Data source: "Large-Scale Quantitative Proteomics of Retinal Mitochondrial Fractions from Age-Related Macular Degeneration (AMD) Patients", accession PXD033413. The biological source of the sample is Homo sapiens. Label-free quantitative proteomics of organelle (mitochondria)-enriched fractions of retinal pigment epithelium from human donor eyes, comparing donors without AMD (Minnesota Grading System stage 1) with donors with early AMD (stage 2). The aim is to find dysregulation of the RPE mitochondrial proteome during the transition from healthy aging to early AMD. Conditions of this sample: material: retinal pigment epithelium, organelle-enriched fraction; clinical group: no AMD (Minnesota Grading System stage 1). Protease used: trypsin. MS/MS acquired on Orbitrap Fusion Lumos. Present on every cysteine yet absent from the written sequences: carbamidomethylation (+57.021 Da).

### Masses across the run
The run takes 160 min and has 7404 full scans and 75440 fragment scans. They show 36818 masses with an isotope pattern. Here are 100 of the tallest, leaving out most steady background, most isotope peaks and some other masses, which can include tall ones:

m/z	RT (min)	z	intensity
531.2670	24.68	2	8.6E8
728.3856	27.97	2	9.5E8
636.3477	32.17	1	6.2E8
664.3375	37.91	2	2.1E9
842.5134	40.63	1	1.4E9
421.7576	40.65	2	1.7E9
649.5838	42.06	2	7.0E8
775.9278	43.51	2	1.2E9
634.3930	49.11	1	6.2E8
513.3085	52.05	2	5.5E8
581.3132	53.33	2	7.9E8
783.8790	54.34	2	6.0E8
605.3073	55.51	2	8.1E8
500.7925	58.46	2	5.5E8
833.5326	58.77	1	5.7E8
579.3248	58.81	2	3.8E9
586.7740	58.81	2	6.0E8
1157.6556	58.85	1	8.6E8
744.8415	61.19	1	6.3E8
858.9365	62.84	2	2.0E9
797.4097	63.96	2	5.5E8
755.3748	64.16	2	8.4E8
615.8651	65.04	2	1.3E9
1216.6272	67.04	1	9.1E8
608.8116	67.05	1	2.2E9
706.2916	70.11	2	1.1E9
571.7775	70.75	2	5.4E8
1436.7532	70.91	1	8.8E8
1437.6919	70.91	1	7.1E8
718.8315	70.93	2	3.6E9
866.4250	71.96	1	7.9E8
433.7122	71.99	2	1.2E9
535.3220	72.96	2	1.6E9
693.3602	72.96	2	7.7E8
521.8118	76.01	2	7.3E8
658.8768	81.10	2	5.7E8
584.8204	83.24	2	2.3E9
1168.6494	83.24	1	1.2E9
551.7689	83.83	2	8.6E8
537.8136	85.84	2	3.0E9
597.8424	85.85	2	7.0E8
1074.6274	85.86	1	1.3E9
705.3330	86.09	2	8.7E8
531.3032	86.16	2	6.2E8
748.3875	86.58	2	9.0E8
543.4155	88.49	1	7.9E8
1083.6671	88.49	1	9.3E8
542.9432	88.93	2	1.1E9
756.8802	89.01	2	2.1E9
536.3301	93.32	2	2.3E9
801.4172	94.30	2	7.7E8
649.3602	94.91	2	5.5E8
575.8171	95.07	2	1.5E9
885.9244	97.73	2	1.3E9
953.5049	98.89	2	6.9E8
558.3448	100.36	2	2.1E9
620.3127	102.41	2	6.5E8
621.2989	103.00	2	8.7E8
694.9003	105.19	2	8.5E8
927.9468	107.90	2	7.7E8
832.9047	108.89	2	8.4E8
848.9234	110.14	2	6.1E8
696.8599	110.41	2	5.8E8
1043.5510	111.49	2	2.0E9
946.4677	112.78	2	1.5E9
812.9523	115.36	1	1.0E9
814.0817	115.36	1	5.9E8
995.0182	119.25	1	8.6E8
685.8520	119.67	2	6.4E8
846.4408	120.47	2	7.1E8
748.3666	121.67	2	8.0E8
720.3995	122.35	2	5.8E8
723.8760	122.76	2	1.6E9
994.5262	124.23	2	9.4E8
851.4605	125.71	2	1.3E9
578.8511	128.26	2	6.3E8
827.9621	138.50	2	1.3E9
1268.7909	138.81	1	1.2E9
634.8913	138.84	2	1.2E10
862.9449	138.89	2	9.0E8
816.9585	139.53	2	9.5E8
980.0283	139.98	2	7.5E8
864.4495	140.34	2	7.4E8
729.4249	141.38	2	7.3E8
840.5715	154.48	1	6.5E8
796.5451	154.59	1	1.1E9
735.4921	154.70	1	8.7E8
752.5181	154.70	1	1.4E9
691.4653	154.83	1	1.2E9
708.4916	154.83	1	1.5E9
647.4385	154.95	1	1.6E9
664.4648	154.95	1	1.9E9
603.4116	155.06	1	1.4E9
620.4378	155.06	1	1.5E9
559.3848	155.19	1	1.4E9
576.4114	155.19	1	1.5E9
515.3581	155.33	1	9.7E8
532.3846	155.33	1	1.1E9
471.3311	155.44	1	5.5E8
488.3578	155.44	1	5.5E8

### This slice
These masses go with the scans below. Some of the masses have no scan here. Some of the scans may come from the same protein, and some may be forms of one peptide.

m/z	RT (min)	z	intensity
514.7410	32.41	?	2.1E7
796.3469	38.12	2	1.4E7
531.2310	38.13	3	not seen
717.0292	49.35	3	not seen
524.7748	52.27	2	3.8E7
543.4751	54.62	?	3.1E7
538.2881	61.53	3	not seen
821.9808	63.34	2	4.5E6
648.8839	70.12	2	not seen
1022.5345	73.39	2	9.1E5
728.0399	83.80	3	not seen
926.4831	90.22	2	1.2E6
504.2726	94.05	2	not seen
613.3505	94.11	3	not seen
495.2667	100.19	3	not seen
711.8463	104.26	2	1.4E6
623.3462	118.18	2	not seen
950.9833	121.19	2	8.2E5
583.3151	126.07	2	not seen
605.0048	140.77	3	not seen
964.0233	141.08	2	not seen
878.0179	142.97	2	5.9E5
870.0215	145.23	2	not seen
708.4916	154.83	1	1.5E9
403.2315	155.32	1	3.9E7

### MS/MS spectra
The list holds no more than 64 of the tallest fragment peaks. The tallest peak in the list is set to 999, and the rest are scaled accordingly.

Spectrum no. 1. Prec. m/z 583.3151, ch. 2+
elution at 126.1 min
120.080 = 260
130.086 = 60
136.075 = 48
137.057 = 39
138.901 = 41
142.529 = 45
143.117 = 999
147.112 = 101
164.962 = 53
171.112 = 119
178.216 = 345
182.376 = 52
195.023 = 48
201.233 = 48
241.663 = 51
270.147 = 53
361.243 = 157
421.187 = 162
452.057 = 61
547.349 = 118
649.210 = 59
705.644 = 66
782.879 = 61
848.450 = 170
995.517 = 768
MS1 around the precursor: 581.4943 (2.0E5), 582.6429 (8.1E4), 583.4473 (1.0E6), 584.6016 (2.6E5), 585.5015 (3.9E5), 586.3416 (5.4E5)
Ranking: unidentified

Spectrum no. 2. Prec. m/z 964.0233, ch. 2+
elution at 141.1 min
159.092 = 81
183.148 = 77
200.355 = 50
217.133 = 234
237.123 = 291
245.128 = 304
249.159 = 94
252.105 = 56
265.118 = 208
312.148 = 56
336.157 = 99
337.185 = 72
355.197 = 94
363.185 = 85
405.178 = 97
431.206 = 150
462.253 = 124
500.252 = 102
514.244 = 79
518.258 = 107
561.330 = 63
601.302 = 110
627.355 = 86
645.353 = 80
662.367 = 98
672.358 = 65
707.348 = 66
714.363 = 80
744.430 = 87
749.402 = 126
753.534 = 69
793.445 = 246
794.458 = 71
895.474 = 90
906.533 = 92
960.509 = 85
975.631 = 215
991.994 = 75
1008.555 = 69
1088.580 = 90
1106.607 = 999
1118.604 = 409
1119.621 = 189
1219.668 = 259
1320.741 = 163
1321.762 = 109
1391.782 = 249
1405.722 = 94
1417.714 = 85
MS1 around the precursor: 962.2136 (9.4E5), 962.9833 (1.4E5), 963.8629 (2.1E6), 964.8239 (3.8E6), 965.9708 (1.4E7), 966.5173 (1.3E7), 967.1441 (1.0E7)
Ranking:
1. TYASLATLPFLSTVVTDK - secure
Source protein: Complex I assembly factor TMEM126B, mitochondrial (TMEM126B, Q8IUX1)
Peak assignments: 1106.607 = y10 | 245.128 = internal PF | 237.123 = a2 | 1391.782 = y13 | 217.133 = internal PF-CO | 265.118 = b2 | 1320.741 = y12 | 749.402 = y7 | 462.253 = y4 | 518.258 = b5-H2O | 336.157 = b3 | 662.367 = y6 | 405.178 = b4-H2O | 1088.580 = y10-H2O | 744.430 = y14-NH3 2+ | 363.185 = y3 | 645.353 = y6-NH3 | 561.330 = y5

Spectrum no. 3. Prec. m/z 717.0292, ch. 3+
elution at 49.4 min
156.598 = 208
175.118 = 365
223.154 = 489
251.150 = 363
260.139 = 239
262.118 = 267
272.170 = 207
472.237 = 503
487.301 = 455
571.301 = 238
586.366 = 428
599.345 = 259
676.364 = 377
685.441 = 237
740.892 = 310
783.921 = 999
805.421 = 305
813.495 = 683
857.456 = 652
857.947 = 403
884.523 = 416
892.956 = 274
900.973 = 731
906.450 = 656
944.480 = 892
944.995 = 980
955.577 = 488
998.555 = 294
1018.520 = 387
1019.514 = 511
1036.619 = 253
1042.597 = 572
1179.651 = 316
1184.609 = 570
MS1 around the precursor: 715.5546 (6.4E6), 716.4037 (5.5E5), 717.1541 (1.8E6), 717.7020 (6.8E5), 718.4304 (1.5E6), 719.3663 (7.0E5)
Ranking:
1. GGFSSFSQATHSAAGAVVSKPR - secure
Source protein: Transmembrane and coiled-coil domains protein 1 (TMCC1, O94876)
Peak assignments: 783.921 = y16 2+ | 944.480 = y19 2+ | 900.973 = y18 2+ | 813.495 = y8 | 857.456 = y17 2+ | 1042.597 = y11 | 955.577 = y10 | 487.301 = y4 | 586.366 = y5 | 884.523 = y9 | 676.364 = y14 2+ | 175.118 = y1 | 1179.651 = y12 | 262.118 = b3 | 685.441 = y6 | 272.170 = y2

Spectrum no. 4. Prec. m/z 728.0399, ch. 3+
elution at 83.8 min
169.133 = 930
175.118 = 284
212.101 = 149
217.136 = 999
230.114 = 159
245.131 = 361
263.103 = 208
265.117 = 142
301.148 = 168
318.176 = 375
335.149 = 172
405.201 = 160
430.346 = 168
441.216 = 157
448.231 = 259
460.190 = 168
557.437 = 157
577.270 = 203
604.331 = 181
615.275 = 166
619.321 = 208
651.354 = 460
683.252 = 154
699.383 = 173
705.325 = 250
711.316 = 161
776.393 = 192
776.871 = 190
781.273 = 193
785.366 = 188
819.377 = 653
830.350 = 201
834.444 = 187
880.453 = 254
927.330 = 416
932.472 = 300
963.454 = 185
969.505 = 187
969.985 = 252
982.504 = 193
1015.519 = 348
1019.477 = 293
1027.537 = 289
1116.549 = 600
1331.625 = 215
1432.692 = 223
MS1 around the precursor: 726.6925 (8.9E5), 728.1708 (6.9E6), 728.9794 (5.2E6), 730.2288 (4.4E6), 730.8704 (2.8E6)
Ranking:
1. LMAALLHTNTPSINQELCR - secure
Source protein: Serine/threonine-protein phosphatase 6 regulatory subunit 2 (PPP6R2, O75170)
Peak assignments: 217.136 = a2 | 819.377 = y6 | 1116.549 = y9 | 245.131 = b2 | 932.472 = y7 | 1019.477 = y8 | 175.118 = y1 | 448.231 = y3 | 705.325 = y5 | 1432.692 = y12 | 1331.625 = y11 | 577.270 = y4 | 776.871 = y13-NH3 2+ | 785.366 = y13 2+ | 969.505 = y17 2+ | 335.149 = y2

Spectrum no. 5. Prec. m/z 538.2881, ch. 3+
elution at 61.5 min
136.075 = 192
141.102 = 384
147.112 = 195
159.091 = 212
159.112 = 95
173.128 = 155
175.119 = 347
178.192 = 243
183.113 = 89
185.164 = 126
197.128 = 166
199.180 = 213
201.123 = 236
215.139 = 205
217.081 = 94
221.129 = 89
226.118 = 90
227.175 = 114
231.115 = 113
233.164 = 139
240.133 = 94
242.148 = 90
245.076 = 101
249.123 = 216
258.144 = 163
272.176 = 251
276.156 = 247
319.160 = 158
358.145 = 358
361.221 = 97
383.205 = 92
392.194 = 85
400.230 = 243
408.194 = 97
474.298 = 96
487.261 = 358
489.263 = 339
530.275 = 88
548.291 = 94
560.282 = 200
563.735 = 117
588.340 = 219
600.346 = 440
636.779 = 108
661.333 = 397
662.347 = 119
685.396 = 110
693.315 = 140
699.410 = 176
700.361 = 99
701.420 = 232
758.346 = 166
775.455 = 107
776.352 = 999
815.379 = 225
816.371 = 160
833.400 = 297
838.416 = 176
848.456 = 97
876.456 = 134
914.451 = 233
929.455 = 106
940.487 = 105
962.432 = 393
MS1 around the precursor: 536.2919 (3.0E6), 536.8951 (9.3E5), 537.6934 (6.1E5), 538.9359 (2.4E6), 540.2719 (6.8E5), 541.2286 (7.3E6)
Ranking:
1. VKEDDLDVVLSPQR - secure
Source protein: Eukaryotic translation initiation factor 4E transporter (EIF4ENIF1, Q9NRA8)
Peak assignments: 600.346 = y5 | 487.261 = y4 | 175.119 = y1 | 400.230 = y3 | 914.451 = b8 | 815.379 = b7 | 699.410 = y6 | 700.361 = b6 | 408.194 = b7 2+ | 383.205 = y3-NH3

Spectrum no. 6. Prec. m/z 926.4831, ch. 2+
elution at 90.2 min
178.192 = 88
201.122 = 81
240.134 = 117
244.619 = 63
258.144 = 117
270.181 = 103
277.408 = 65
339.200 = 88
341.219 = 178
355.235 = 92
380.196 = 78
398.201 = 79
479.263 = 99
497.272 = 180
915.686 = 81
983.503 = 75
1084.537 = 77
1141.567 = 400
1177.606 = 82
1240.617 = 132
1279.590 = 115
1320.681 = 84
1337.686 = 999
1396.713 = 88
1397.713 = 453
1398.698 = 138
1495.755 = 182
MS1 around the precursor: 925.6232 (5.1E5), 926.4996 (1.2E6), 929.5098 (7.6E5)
Ranking:
1. VGTVGTPVGTITLSCAYR - probable
Source protein: Autophagy-related protein 13 (ATG13, O75143)
Peak assignments: 1337.686 = y12 | 1141.567 = y10 | 1495.755 = y14 | 497.272 = b6-H2O | 1240.617 = y11 | 258.144 = b3 | 240.134 = b3-H2O | 339.200 = b4-H2O | 1320.681 = y12-NH3 | 201.122 = internal TV | 1084.537 = y9 | 983.503 = y8

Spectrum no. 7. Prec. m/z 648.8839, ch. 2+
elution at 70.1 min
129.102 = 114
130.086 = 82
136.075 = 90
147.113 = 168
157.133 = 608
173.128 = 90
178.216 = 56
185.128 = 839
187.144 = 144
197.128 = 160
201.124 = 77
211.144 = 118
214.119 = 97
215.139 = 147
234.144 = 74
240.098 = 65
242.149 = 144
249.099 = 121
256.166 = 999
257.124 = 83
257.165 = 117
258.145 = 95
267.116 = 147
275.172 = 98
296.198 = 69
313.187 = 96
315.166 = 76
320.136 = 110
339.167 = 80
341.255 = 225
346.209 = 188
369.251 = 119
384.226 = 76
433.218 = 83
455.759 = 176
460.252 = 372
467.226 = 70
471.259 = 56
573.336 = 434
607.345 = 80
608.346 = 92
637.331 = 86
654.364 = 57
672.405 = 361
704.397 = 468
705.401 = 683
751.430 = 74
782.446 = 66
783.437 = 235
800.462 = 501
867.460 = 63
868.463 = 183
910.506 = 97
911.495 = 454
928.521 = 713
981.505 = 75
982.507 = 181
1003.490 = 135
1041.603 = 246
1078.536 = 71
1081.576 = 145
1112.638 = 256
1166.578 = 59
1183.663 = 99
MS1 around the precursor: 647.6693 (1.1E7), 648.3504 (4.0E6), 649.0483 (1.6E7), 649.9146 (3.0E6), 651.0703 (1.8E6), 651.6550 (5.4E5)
Ranking:
1. LAAIQQVLNAQK - secure
Source protein: VPS10 domain-containing receptor SorCS2 (SORCS2, Q96PQ0)
Peak assignments: 256.166 = b3 | 185.128 = b2 | 928.521 = y8 | 157.133 = a2 | 800.462 = y7 | 911.495 = y8-NH3 | 573.336 = y5 | 460.252 = y4 | 672.405 = y6 | 1112.638 = y10 | 1041.603 = y9 | 783.437 = y7-NH3 | 341.255 = a4 | 346.209 = y3 | 147.113 = y1 | 242.149 = internal IQ | 369.251 = b4 | 129.102 = y1-H2O | 275.172 = y2 | 313.187 = internal AIQ | 258.145 = y2-NH3 | 608.346 = b6-NH3 | 257.124 = internal QQ | 130.086 = y1-NH3 | 384.226 = internal AAIQ
Likely also present: ITVNYPPYISK (2+, m/z 647.85): 215.139 = b2 | 234.144 = y2 | 607.345 = y5 | 704.397 = y6 | 867.460 = y7 | 981.505 = y8

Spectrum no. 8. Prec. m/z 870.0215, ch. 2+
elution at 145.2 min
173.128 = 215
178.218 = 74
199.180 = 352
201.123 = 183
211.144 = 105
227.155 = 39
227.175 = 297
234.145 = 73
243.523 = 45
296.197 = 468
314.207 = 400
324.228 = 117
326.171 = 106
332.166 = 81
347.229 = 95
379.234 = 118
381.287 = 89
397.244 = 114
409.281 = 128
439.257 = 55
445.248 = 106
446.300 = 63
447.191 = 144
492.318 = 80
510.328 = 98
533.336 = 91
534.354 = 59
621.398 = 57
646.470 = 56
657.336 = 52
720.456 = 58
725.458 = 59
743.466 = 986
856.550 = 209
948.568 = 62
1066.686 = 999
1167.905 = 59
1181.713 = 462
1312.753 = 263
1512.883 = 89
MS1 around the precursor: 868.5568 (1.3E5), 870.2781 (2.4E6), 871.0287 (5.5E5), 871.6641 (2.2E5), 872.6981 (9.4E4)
Ranking:
1. LLSLMDPLLPLSVLSK - secure
Source protein: Hormone-sensitive lipase (LIPE, Q05469)
Peak assignments: 1066.686 = y10 | 743.466 = y7 | 296.197 = b3-H2O | 1181.713 = y11 | 314.207 = b3 | 199.180 = a2 | 227.175 = b2 | 1312.753 = y12 | 173.128 = internal LS-CO | 856.550 = y8 | 201.123 = internal LS | 447.191 = internal SLMD | 409.281 = b4-H2O | 324.228 = internal PLL | 397.244 = internal PLSV | 326.171 = internal DPL | 445.248 = internal LSLM | 211.144 = internal PL | 510.328 = internal PLSVL | 347.229 = y3 | 1512.883 = y14 | 332.166 = internal SLM | 234.145 = y2 | 446.300 = y4 | 725.458 = y7-H2O | 621.398 = internal PLLPLS | 439.257 = internal DPLL

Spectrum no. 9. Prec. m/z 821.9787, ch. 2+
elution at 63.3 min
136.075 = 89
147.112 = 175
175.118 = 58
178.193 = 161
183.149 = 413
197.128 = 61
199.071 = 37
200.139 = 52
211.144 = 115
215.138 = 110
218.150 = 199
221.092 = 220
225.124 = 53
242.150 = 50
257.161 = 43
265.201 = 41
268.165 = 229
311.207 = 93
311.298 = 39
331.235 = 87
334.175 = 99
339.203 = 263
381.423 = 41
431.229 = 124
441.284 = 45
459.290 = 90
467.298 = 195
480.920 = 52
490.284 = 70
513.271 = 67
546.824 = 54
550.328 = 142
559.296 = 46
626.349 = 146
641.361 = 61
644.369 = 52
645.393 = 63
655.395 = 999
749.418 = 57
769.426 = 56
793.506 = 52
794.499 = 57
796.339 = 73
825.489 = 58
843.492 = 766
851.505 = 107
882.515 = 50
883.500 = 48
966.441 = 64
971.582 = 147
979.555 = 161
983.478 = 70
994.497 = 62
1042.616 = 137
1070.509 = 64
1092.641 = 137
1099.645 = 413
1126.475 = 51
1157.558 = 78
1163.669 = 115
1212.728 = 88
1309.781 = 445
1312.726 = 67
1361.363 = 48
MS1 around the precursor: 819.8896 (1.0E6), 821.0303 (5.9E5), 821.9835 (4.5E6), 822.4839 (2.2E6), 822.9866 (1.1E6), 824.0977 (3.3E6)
Ranking:
1. YGIPIGAKPTSVQLAK - secure
Source protein: von Willebrand factor A domain-containing protein 8 (VWA8, A3KMH1)
Peak assignments: 655.395 = y13 2+ | 843.492 = y8 | 1309.781 = y13 | 183.149 = internal IP-CO | 1099.645 = y11 | 339.203 = internal PIGA | 268.165 = internal GIP | 221.092 = b2 | 218.150 = y2 | 467.298 = internal PIGAK | 147.112 = y1 | 971.582 = y9 | 626.349 = internal PTSVQL | 550.328 = y11 2+ | 1042.616 = y10 | 431.229 = b4 | 211.144 = internal IP | 334.175 = b3 | 459.290 = y4 | 136.075 = imm. Y | 1212.728 = y12 | 331.235 = y3 | 1312.726 = b13 | 645.393 = y6 | 825.489 = y8-H2O | 200.139 = y2-H2O | 242.150 = internal QL | 441.284 = y4-H2O | 257.161 = internal GAK

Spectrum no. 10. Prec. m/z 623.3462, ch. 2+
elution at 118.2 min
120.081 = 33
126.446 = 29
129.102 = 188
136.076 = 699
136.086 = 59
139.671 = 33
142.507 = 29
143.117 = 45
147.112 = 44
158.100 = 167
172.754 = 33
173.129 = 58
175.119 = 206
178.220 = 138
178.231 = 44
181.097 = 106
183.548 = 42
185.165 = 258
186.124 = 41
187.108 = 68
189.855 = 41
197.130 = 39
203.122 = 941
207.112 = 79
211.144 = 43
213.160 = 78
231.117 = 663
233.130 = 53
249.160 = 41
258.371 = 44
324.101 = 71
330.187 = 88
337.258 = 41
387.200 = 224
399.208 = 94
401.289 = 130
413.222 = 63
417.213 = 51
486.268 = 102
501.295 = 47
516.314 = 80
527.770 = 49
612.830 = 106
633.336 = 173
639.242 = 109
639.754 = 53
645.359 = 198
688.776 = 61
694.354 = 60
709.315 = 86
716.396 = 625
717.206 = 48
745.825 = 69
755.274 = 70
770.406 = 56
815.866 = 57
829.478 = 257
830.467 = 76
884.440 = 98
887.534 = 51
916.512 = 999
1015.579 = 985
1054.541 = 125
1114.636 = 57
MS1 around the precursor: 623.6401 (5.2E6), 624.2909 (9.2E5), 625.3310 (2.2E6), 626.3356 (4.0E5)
Ranking:
1. MVVSIAEDLLR - secure
Source protein: HEAT repeat-containing protein 5B (HEATR5B, Q9P2D3)
Peak assignments: 916.512 = y8 | 1015.579 = y9 | 203.122 = a2 | 231.117 = b2 | 716.396 = y6 | 829.478 = y7 | 175.119 = y1 | 645.359 = y5 | 401.289 = y3 | 399.208 = b4-H2O | 330.187 = b3 | 516.314 = y4 | 187.108 = internal VS | 417.213 = b4
Likely also present: YCGKPYTYAYGLGLNHFVPDR (4+, m/z 623.55): 324.101 = b2 | 387.200 = y3 | 486.268 = y4 | 633.336 = y5 | 884.440 = y7 | 1054.541 = y9

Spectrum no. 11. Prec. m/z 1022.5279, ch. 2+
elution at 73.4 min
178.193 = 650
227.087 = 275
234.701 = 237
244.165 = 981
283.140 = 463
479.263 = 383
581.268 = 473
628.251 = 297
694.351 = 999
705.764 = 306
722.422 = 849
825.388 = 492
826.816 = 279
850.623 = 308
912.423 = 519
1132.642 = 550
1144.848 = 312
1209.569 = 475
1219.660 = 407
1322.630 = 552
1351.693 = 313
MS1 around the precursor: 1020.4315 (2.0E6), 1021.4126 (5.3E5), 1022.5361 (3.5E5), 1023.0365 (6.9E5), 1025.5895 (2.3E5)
Ranking:
1. NLESHLMSPAEIPGQPVPK - probable
Source protein: Eukaryotic translation initiation factor 4E transporter (EIF4ENIF1, Q9NRA8)
Peak assignments: 694.351 = b6 | 244.165 = y2 | 722.422 = y7 | 1322.630 = b12 | 1132.642 = y11 | 912.423 = b8 | 825.388 = b7 | 1209.569 = b11 | 581.268 = b5 | 283.140 = internal PGQ | 1219.660 = y12 | 479.263 = internal PGQPV

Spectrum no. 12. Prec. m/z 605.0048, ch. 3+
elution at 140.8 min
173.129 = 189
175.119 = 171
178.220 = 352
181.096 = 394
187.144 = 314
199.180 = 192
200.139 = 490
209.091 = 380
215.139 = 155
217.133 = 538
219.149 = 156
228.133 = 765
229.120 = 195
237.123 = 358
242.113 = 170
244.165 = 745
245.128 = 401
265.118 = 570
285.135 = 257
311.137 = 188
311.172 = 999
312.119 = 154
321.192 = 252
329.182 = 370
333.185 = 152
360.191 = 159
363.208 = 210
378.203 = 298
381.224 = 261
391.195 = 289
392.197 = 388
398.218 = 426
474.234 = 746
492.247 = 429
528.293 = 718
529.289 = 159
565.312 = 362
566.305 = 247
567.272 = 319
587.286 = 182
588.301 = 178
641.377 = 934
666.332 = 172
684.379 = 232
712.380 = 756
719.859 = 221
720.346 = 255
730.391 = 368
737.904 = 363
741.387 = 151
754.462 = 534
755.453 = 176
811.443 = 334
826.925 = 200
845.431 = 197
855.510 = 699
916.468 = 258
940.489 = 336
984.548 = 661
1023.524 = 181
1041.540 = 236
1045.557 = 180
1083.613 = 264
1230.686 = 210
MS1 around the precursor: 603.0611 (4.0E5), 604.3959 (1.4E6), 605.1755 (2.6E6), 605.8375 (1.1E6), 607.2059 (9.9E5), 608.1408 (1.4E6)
Ranking:
1. QPIPFFVETLIFHPK - secure
Source protein: VPS10 domain-containing receptor SorCS2 (SORCS2, Q96PQ0)
Peak assignments: 641.377 = y5 | 712.380 = b6-H2O | 244.165 = y2 | 528.293 = y4 | 855.510 = y7 | 984.548 = y8 | 754.462 = y6 | 398.218 = internal IFH | 392.197 = internal PFF | 209.091 = b2-NH3 | 730.391 = b6 | 737.904 = y12 2+ | 565.312 = b5-H2O | 940.489 = b8-H2O | 811.443 = b7-H2O | 1083.613 = y9 | 381.224 = y3 | 321.192 = y5 2+ | 1041.540 = b9-H2O | 1230.686 = y10

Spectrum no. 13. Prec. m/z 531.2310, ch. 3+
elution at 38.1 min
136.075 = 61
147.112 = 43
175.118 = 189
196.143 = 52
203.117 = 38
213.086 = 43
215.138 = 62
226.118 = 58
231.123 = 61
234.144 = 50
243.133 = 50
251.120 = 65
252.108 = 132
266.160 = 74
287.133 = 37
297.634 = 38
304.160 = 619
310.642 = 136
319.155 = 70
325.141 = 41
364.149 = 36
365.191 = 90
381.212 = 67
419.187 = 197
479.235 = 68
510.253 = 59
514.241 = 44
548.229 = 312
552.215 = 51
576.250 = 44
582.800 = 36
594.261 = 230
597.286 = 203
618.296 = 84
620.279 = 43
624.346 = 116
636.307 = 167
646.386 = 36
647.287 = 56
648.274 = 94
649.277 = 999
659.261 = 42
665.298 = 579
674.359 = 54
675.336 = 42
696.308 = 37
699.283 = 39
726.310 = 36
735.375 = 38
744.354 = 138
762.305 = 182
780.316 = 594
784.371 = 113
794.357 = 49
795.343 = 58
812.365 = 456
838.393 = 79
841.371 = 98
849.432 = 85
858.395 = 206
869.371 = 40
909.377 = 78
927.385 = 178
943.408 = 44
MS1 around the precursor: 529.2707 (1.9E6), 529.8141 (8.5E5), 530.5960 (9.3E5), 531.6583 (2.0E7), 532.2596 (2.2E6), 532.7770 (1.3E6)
Ranking:
1. GGHINDAFMTEDER - secure
Source protein: Collectrin (CLTRN, Q9HBJ8)
Peak assignments: 649.277 = y5 | 304.160 = y2 | 780.316 = y6 | 665.298 = b7 | 812.365 = b8 | 548.229 = y4 | 594.261 = b6 | 419.187 = y3 | 175.118 = y1 | 762.305 = y6-H2O | 927.385 = y7 | 252.108 = b3 | 784.371 = a8 | 648.274 = b7-NH3 | 365.191 = b4 | 909.377 = y7-H2O | 479.235 = b5 | 795.343 = b8-NH3 | 647.287 = b7-H2O | 794.357 = b8-H2O | 943.408 = b9 | 576.250 = b6-H2O | 325.141 = y5 2+ | 297.634 = b6 2+ | 287.133 = y2-NH3

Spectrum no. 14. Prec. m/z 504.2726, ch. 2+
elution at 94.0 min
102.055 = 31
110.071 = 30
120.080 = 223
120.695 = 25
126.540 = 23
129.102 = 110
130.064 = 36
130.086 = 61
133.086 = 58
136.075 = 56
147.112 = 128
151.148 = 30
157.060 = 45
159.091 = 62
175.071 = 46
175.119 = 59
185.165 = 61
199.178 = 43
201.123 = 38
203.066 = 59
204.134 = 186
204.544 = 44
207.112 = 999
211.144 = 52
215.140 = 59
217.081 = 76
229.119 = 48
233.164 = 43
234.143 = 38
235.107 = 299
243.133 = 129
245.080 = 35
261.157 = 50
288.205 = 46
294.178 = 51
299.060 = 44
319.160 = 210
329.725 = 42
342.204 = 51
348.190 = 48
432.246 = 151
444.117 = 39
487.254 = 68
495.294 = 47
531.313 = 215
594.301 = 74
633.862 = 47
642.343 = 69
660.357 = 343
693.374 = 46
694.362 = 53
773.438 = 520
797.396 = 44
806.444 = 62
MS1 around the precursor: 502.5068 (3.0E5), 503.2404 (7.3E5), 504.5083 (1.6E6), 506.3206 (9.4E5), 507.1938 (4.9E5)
Ranking:
1. SFLEVLDGK - secure
Source protein: Homer protein homolog 2 (HOMER2, Q9NSB8)
Peak assignments: 207.112 = a2 | 773.438 = y7 | 660.357 = y6 | 235.107 = b2 | 120.080 = imm. F | 531.313 = y5 | 319.160 = y3 | 204.134 = y2 | 432.246 = y4 | 243.133 = internal LE | 147.112 = y1 | 129.102 = y1-H2O | 642.343 = y6-H2O | 130.086 = y1-NH3 | 215.140 = internal LE-CO | 342.204 = internal LEV | 261.157 = internal FL | 348.190 = b3 | 229.119 = internal EV | 233.164 = internal FL-CO | 201.123 = internal EV-CO | 102.055 = imm. E

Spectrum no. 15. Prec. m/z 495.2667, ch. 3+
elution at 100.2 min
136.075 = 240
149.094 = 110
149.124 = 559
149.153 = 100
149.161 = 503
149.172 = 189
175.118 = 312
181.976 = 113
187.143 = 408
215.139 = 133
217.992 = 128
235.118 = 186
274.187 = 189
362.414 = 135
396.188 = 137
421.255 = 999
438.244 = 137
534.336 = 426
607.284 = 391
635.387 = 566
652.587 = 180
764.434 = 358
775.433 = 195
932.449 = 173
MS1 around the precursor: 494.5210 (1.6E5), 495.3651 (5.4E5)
Ranking:
1. ASPHDVLETIFVR - secure
Source protein: Autophagy-related protein 13 (ATG13, O75143)
Peak assignments: 421.255 = y3 | 635.387 = y5 | 534.336 = y4 | 187.143 = internal TI-CO | 607.284 = b6 | 764.434 = y6 | 175.118 = y1 | 274.187 = y2 | 235.118 = internal PH | 932.449 = b9-H2O | 215.139 = internal TI

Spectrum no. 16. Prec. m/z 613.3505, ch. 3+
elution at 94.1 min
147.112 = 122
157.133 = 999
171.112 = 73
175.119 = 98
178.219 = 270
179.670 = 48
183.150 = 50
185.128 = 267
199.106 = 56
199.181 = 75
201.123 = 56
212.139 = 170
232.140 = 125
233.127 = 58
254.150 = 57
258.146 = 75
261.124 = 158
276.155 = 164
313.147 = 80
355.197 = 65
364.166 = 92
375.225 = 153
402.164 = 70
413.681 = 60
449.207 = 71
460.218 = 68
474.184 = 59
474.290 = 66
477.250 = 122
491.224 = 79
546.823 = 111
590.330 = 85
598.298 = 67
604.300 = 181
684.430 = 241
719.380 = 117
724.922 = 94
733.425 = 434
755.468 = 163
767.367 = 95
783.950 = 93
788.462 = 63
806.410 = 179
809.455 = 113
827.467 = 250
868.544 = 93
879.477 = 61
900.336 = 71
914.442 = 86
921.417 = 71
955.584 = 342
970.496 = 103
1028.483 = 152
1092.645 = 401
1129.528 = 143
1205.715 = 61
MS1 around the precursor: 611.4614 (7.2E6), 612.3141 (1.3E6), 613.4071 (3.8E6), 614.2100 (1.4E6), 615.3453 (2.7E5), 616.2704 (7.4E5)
Ranking:
1. ALSTPYIHSLAPIVVEK - secure
Source protein: HEAT repeat-containing protein 5B (HEATR5B, Q9P2D3)
Peak assignments: 157.133 = a2 | 733.425 = y13 2+ | 1092.645 = y10 | 955.584 = y9 | 185.128 = b2 | 827.467 = y15 2+ | 684.430 = y6 | 276.155 = y2 | 755.468 = y7 | 261.124 = internal PY | 375.225 = y3 | 147.112 = y1 | 546.823 = y10 2+ | 970.496 = b9 | 724.922 = y13-NH3 2+ | 783.950 = y14 2+ | 868.544 = y8 | 258.146 = y2-H2O | 171.112 = internal TP-CO | 449.207 = internal STPY | 598.298 = internal PYIHS | 474.290 = y4 | 355.197 = b4-H2O | 1205.715 = y11 | 233.127 = internal PY-CO | 254.150 = b3-H2O | 199.106 = internal TP | 201.123 = internal LS

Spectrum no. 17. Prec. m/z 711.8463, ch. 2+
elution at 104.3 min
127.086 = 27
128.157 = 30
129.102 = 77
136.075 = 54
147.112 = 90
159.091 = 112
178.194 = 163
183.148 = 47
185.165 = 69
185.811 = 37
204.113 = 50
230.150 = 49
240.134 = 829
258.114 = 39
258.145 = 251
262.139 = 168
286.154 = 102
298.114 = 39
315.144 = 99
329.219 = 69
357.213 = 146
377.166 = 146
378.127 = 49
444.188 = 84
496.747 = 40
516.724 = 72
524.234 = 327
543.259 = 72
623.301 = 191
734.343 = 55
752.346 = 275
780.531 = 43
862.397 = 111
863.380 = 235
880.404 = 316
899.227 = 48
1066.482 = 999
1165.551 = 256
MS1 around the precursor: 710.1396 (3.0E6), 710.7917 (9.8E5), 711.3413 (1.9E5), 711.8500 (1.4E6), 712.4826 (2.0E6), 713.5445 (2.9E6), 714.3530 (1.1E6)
Ranking:
1. GSIVWQEVFDDK - secure
Source protein: Beta-hexosaminidase subunit beta (HEXB, P07686)
Peak assignments: 1066.482 = y8 | 240.134 = b3-H2O | 524.234 = y4 | 880.404 = y7 | 752.346 = y6 | 1165.551 = y9 | 258.145 = b3 | 863.380 = y7-NH3 | 623.301 = y5 | 262.139 = y2 | 357.213 = b4 | 377.166 = y3 | 159.091 = imm. W | 862.397 = y7-H2O | 286.154 = internal VW | 315.144 = internal WQ | 147.112 = y1 | 444.188 = internal WQE | 129.102 = y1-H2O | 543.259 = internal VWQE | 329.219 = a4 | 230.150 = a3 | 378.127 = internal FDD

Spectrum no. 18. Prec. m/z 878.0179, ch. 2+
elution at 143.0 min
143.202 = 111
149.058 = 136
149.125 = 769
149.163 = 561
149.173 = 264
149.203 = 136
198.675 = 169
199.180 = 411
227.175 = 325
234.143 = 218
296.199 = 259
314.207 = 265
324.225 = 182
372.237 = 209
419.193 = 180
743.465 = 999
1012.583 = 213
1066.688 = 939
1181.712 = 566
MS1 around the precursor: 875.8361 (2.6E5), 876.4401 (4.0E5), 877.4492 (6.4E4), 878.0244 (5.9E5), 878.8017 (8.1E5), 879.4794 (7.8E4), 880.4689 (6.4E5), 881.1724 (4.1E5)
Relative to scan 8, the neutral mass is about 15.99 Da heavier. Recurring here: that scan's b2, b3, y2, y7, y10 and y11.
Ranking:
1. LLSLM[Oxidation]DPLLPLSVLSK - probable
Source protein: Hormone-sensitive lipase (LIPE, Q05469)
Peak assignments: 743.465 = y7 | 1066.688 = y10 | 1181.712 = y11 | 199.180 = a2 | 227.175 = b2 | 314.207 = b3 | 296.199 = b3-H2O | 234.143 = y2 | 1012.583 = b9 | 324.225 = internal PLL

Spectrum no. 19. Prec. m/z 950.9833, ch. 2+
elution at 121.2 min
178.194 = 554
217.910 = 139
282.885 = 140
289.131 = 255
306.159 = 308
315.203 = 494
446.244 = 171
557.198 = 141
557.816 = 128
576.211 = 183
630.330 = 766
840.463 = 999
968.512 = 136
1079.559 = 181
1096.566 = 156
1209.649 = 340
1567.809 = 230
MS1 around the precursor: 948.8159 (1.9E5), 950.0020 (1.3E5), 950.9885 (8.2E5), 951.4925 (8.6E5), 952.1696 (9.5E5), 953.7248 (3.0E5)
Ranking:
1. WFGSDVLQQPLPSMPAK - secure
Source protein: Eukaryotic translation initiation factor 4E transporter (EIF4ENIF1, Q9NRA8)
Peak assignments: 840.463 = y8 | 630.330 = y6 | 315.203 = y3 | 1209.649 = y11 | 306.159 = a2 | 1567.809 = y15 | 1079.559 = y10-NH3 | 446.244 = y4 | 1096.566 = y10 | 968.512 = y9

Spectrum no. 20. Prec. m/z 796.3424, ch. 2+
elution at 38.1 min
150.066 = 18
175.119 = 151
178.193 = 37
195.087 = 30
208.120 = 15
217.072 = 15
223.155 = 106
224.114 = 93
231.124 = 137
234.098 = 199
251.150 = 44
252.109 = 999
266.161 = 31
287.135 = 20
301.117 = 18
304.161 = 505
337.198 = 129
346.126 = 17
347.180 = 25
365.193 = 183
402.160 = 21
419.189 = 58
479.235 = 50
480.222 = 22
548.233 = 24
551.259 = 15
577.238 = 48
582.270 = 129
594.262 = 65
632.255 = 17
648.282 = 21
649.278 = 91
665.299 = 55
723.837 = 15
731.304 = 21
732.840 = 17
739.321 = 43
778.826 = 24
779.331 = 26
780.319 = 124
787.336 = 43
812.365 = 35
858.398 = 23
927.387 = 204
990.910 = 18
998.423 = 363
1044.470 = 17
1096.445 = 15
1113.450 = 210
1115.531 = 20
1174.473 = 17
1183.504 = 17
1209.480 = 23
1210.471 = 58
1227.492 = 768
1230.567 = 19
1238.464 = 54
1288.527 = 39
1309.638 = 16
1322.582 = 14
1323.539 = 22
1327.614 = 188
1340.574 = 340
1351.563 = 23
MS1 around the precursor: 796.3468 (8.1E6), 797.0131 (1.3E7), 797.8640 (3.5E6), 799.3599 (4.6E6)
Same neutral mass as scan 13, in a different charge state and at about the same time. Recurring here: scan 13's b8, y1, y2, y3, y4, y5, y6 and y7.
Ranking:
1. GGHINDAFMTEDER - secure
Source protein: Collectrin (CLTRN, Q9HBJ8)
Peak assignments: 252.109 = b3 | 1227.492 = y10 | 304.161 = y2 | 998.423 = y8 | 1340.574 = y11 | 1113.450 = y9 | 927.387 = y7 | 234.098 = b3-H2O | 365.193 = b4 | 175.119 = y1 | 337.198 = a4 | 780.319 = y6 | 223.155 = internal HI-CO | 224.114 = a3 | 649.278 = y5 | 594.262 = b6 | 419.189 = y3 | 1210.471 = y10-NH3 | 665.299 = b7 | 479.235 = b5 | 577.238 = b6-NH3 | 251.150 = internal HI | 787.336 = precursor-H2O 2+ | 739.321 = y12 2+ | 1288.527 = b12 | 812.365 = b8 | 195.087 = internal GH | 347.180 = b4-H2O | 548.233 = y4 | 1209.480 = y10-H2O | 480.222 = internal HIND | 1323.539 = y11-NH3 | 402.160 = y3-NH3 | 287.135 = y2-NH3 | 301.117 = internal NDA | 632.255 = y5-NH3 | 346.126 = internal TED

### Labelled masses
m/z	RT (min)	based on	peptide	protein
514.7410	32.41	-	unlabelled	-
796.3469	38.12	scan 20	GGHINDAFMTEDER	CLTRN
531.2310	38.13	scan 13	GGHINDAFMTEDER	CLTRN
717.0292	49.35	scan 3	GGFSSFSQATHSAAGAVVSKPR	TMCC1
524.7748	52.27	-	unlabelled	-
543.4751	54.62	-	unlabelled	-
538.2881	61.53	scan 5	VKEDDLDVVLSPQR	EIF4ENIF1
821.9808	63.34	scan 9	YGIPIGAKPTSVQLAK	VWA8
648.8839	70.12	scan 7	LAAIQQVLNAQK	SORCS2
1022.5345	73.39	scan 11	NLESHLMSPAEIPGQPVPK	EIF4ENIF1
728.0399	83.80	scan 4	LMAALLHTNTPSINQELCR	PPP6R2
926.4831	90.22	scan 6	VGTVGTPVGTITLSCAYR	ATG13
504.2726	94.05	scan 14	SFLEVLDGK	HOMER2
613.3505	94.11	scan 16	ALSTPYIHSLAPIVVEK	HEATR5B
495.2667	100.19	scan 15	ASPHDVLETIFVR	ATG13
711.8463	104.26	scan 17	GSIVWQEVFDDK	HEXB
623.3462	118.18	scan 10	MVVSIAEDLLR	HEATR5B
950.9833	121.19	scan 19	WFGSDVLQQPLPSMPAK	EIF4ENIF1
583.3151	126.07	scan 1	unlabelled	-
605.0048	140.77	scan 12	QPIPFFVETLIFHPK	SORCS2
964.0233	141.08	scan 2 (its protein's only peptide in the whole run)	TYASLATLPFLSTVVTDK	TMEM126B (rests on one peptide)
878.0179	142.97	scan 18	LLSLM[Oxidation]DPLLPLSVLSK	LIPE
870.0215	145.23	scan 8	LLSLMDPLLPLSVLSK	LIPE
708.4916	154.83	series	likely a PEG-type polymer or detergent, one of a series with steps of C2H4O	-
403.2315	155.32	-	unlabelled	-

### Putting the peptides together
- Scans 5, 11 and 19: 3 peptides of Eukaryotic translation initiation factor 4E transporter (EIF4ENIF1, Q9NRA8). These scans cover residues 105-118, 506-524 and 958-974 of its 985 residues.
- Scans 6 and 15: 2 peptides of Autophagy-related protein 13 (ATG13, O75143). These scans cover residues 173-190 and 360-372 of its 517 residues.
- Scans 7 and 12: 2 peptides of VPS10 domain-containing receptor SorCS2 (SORCS2, Q96PQ0). These scans cover residues 244-258 and 1038-1049 of its 1159 residues.
- Scans 10 and 16: 2 peptides of HEAT repeat-containing protein 5B (HEATR5B, Q9P2D3). These scans cover residues 529-539 and 1918-1934 of its 2071 residues.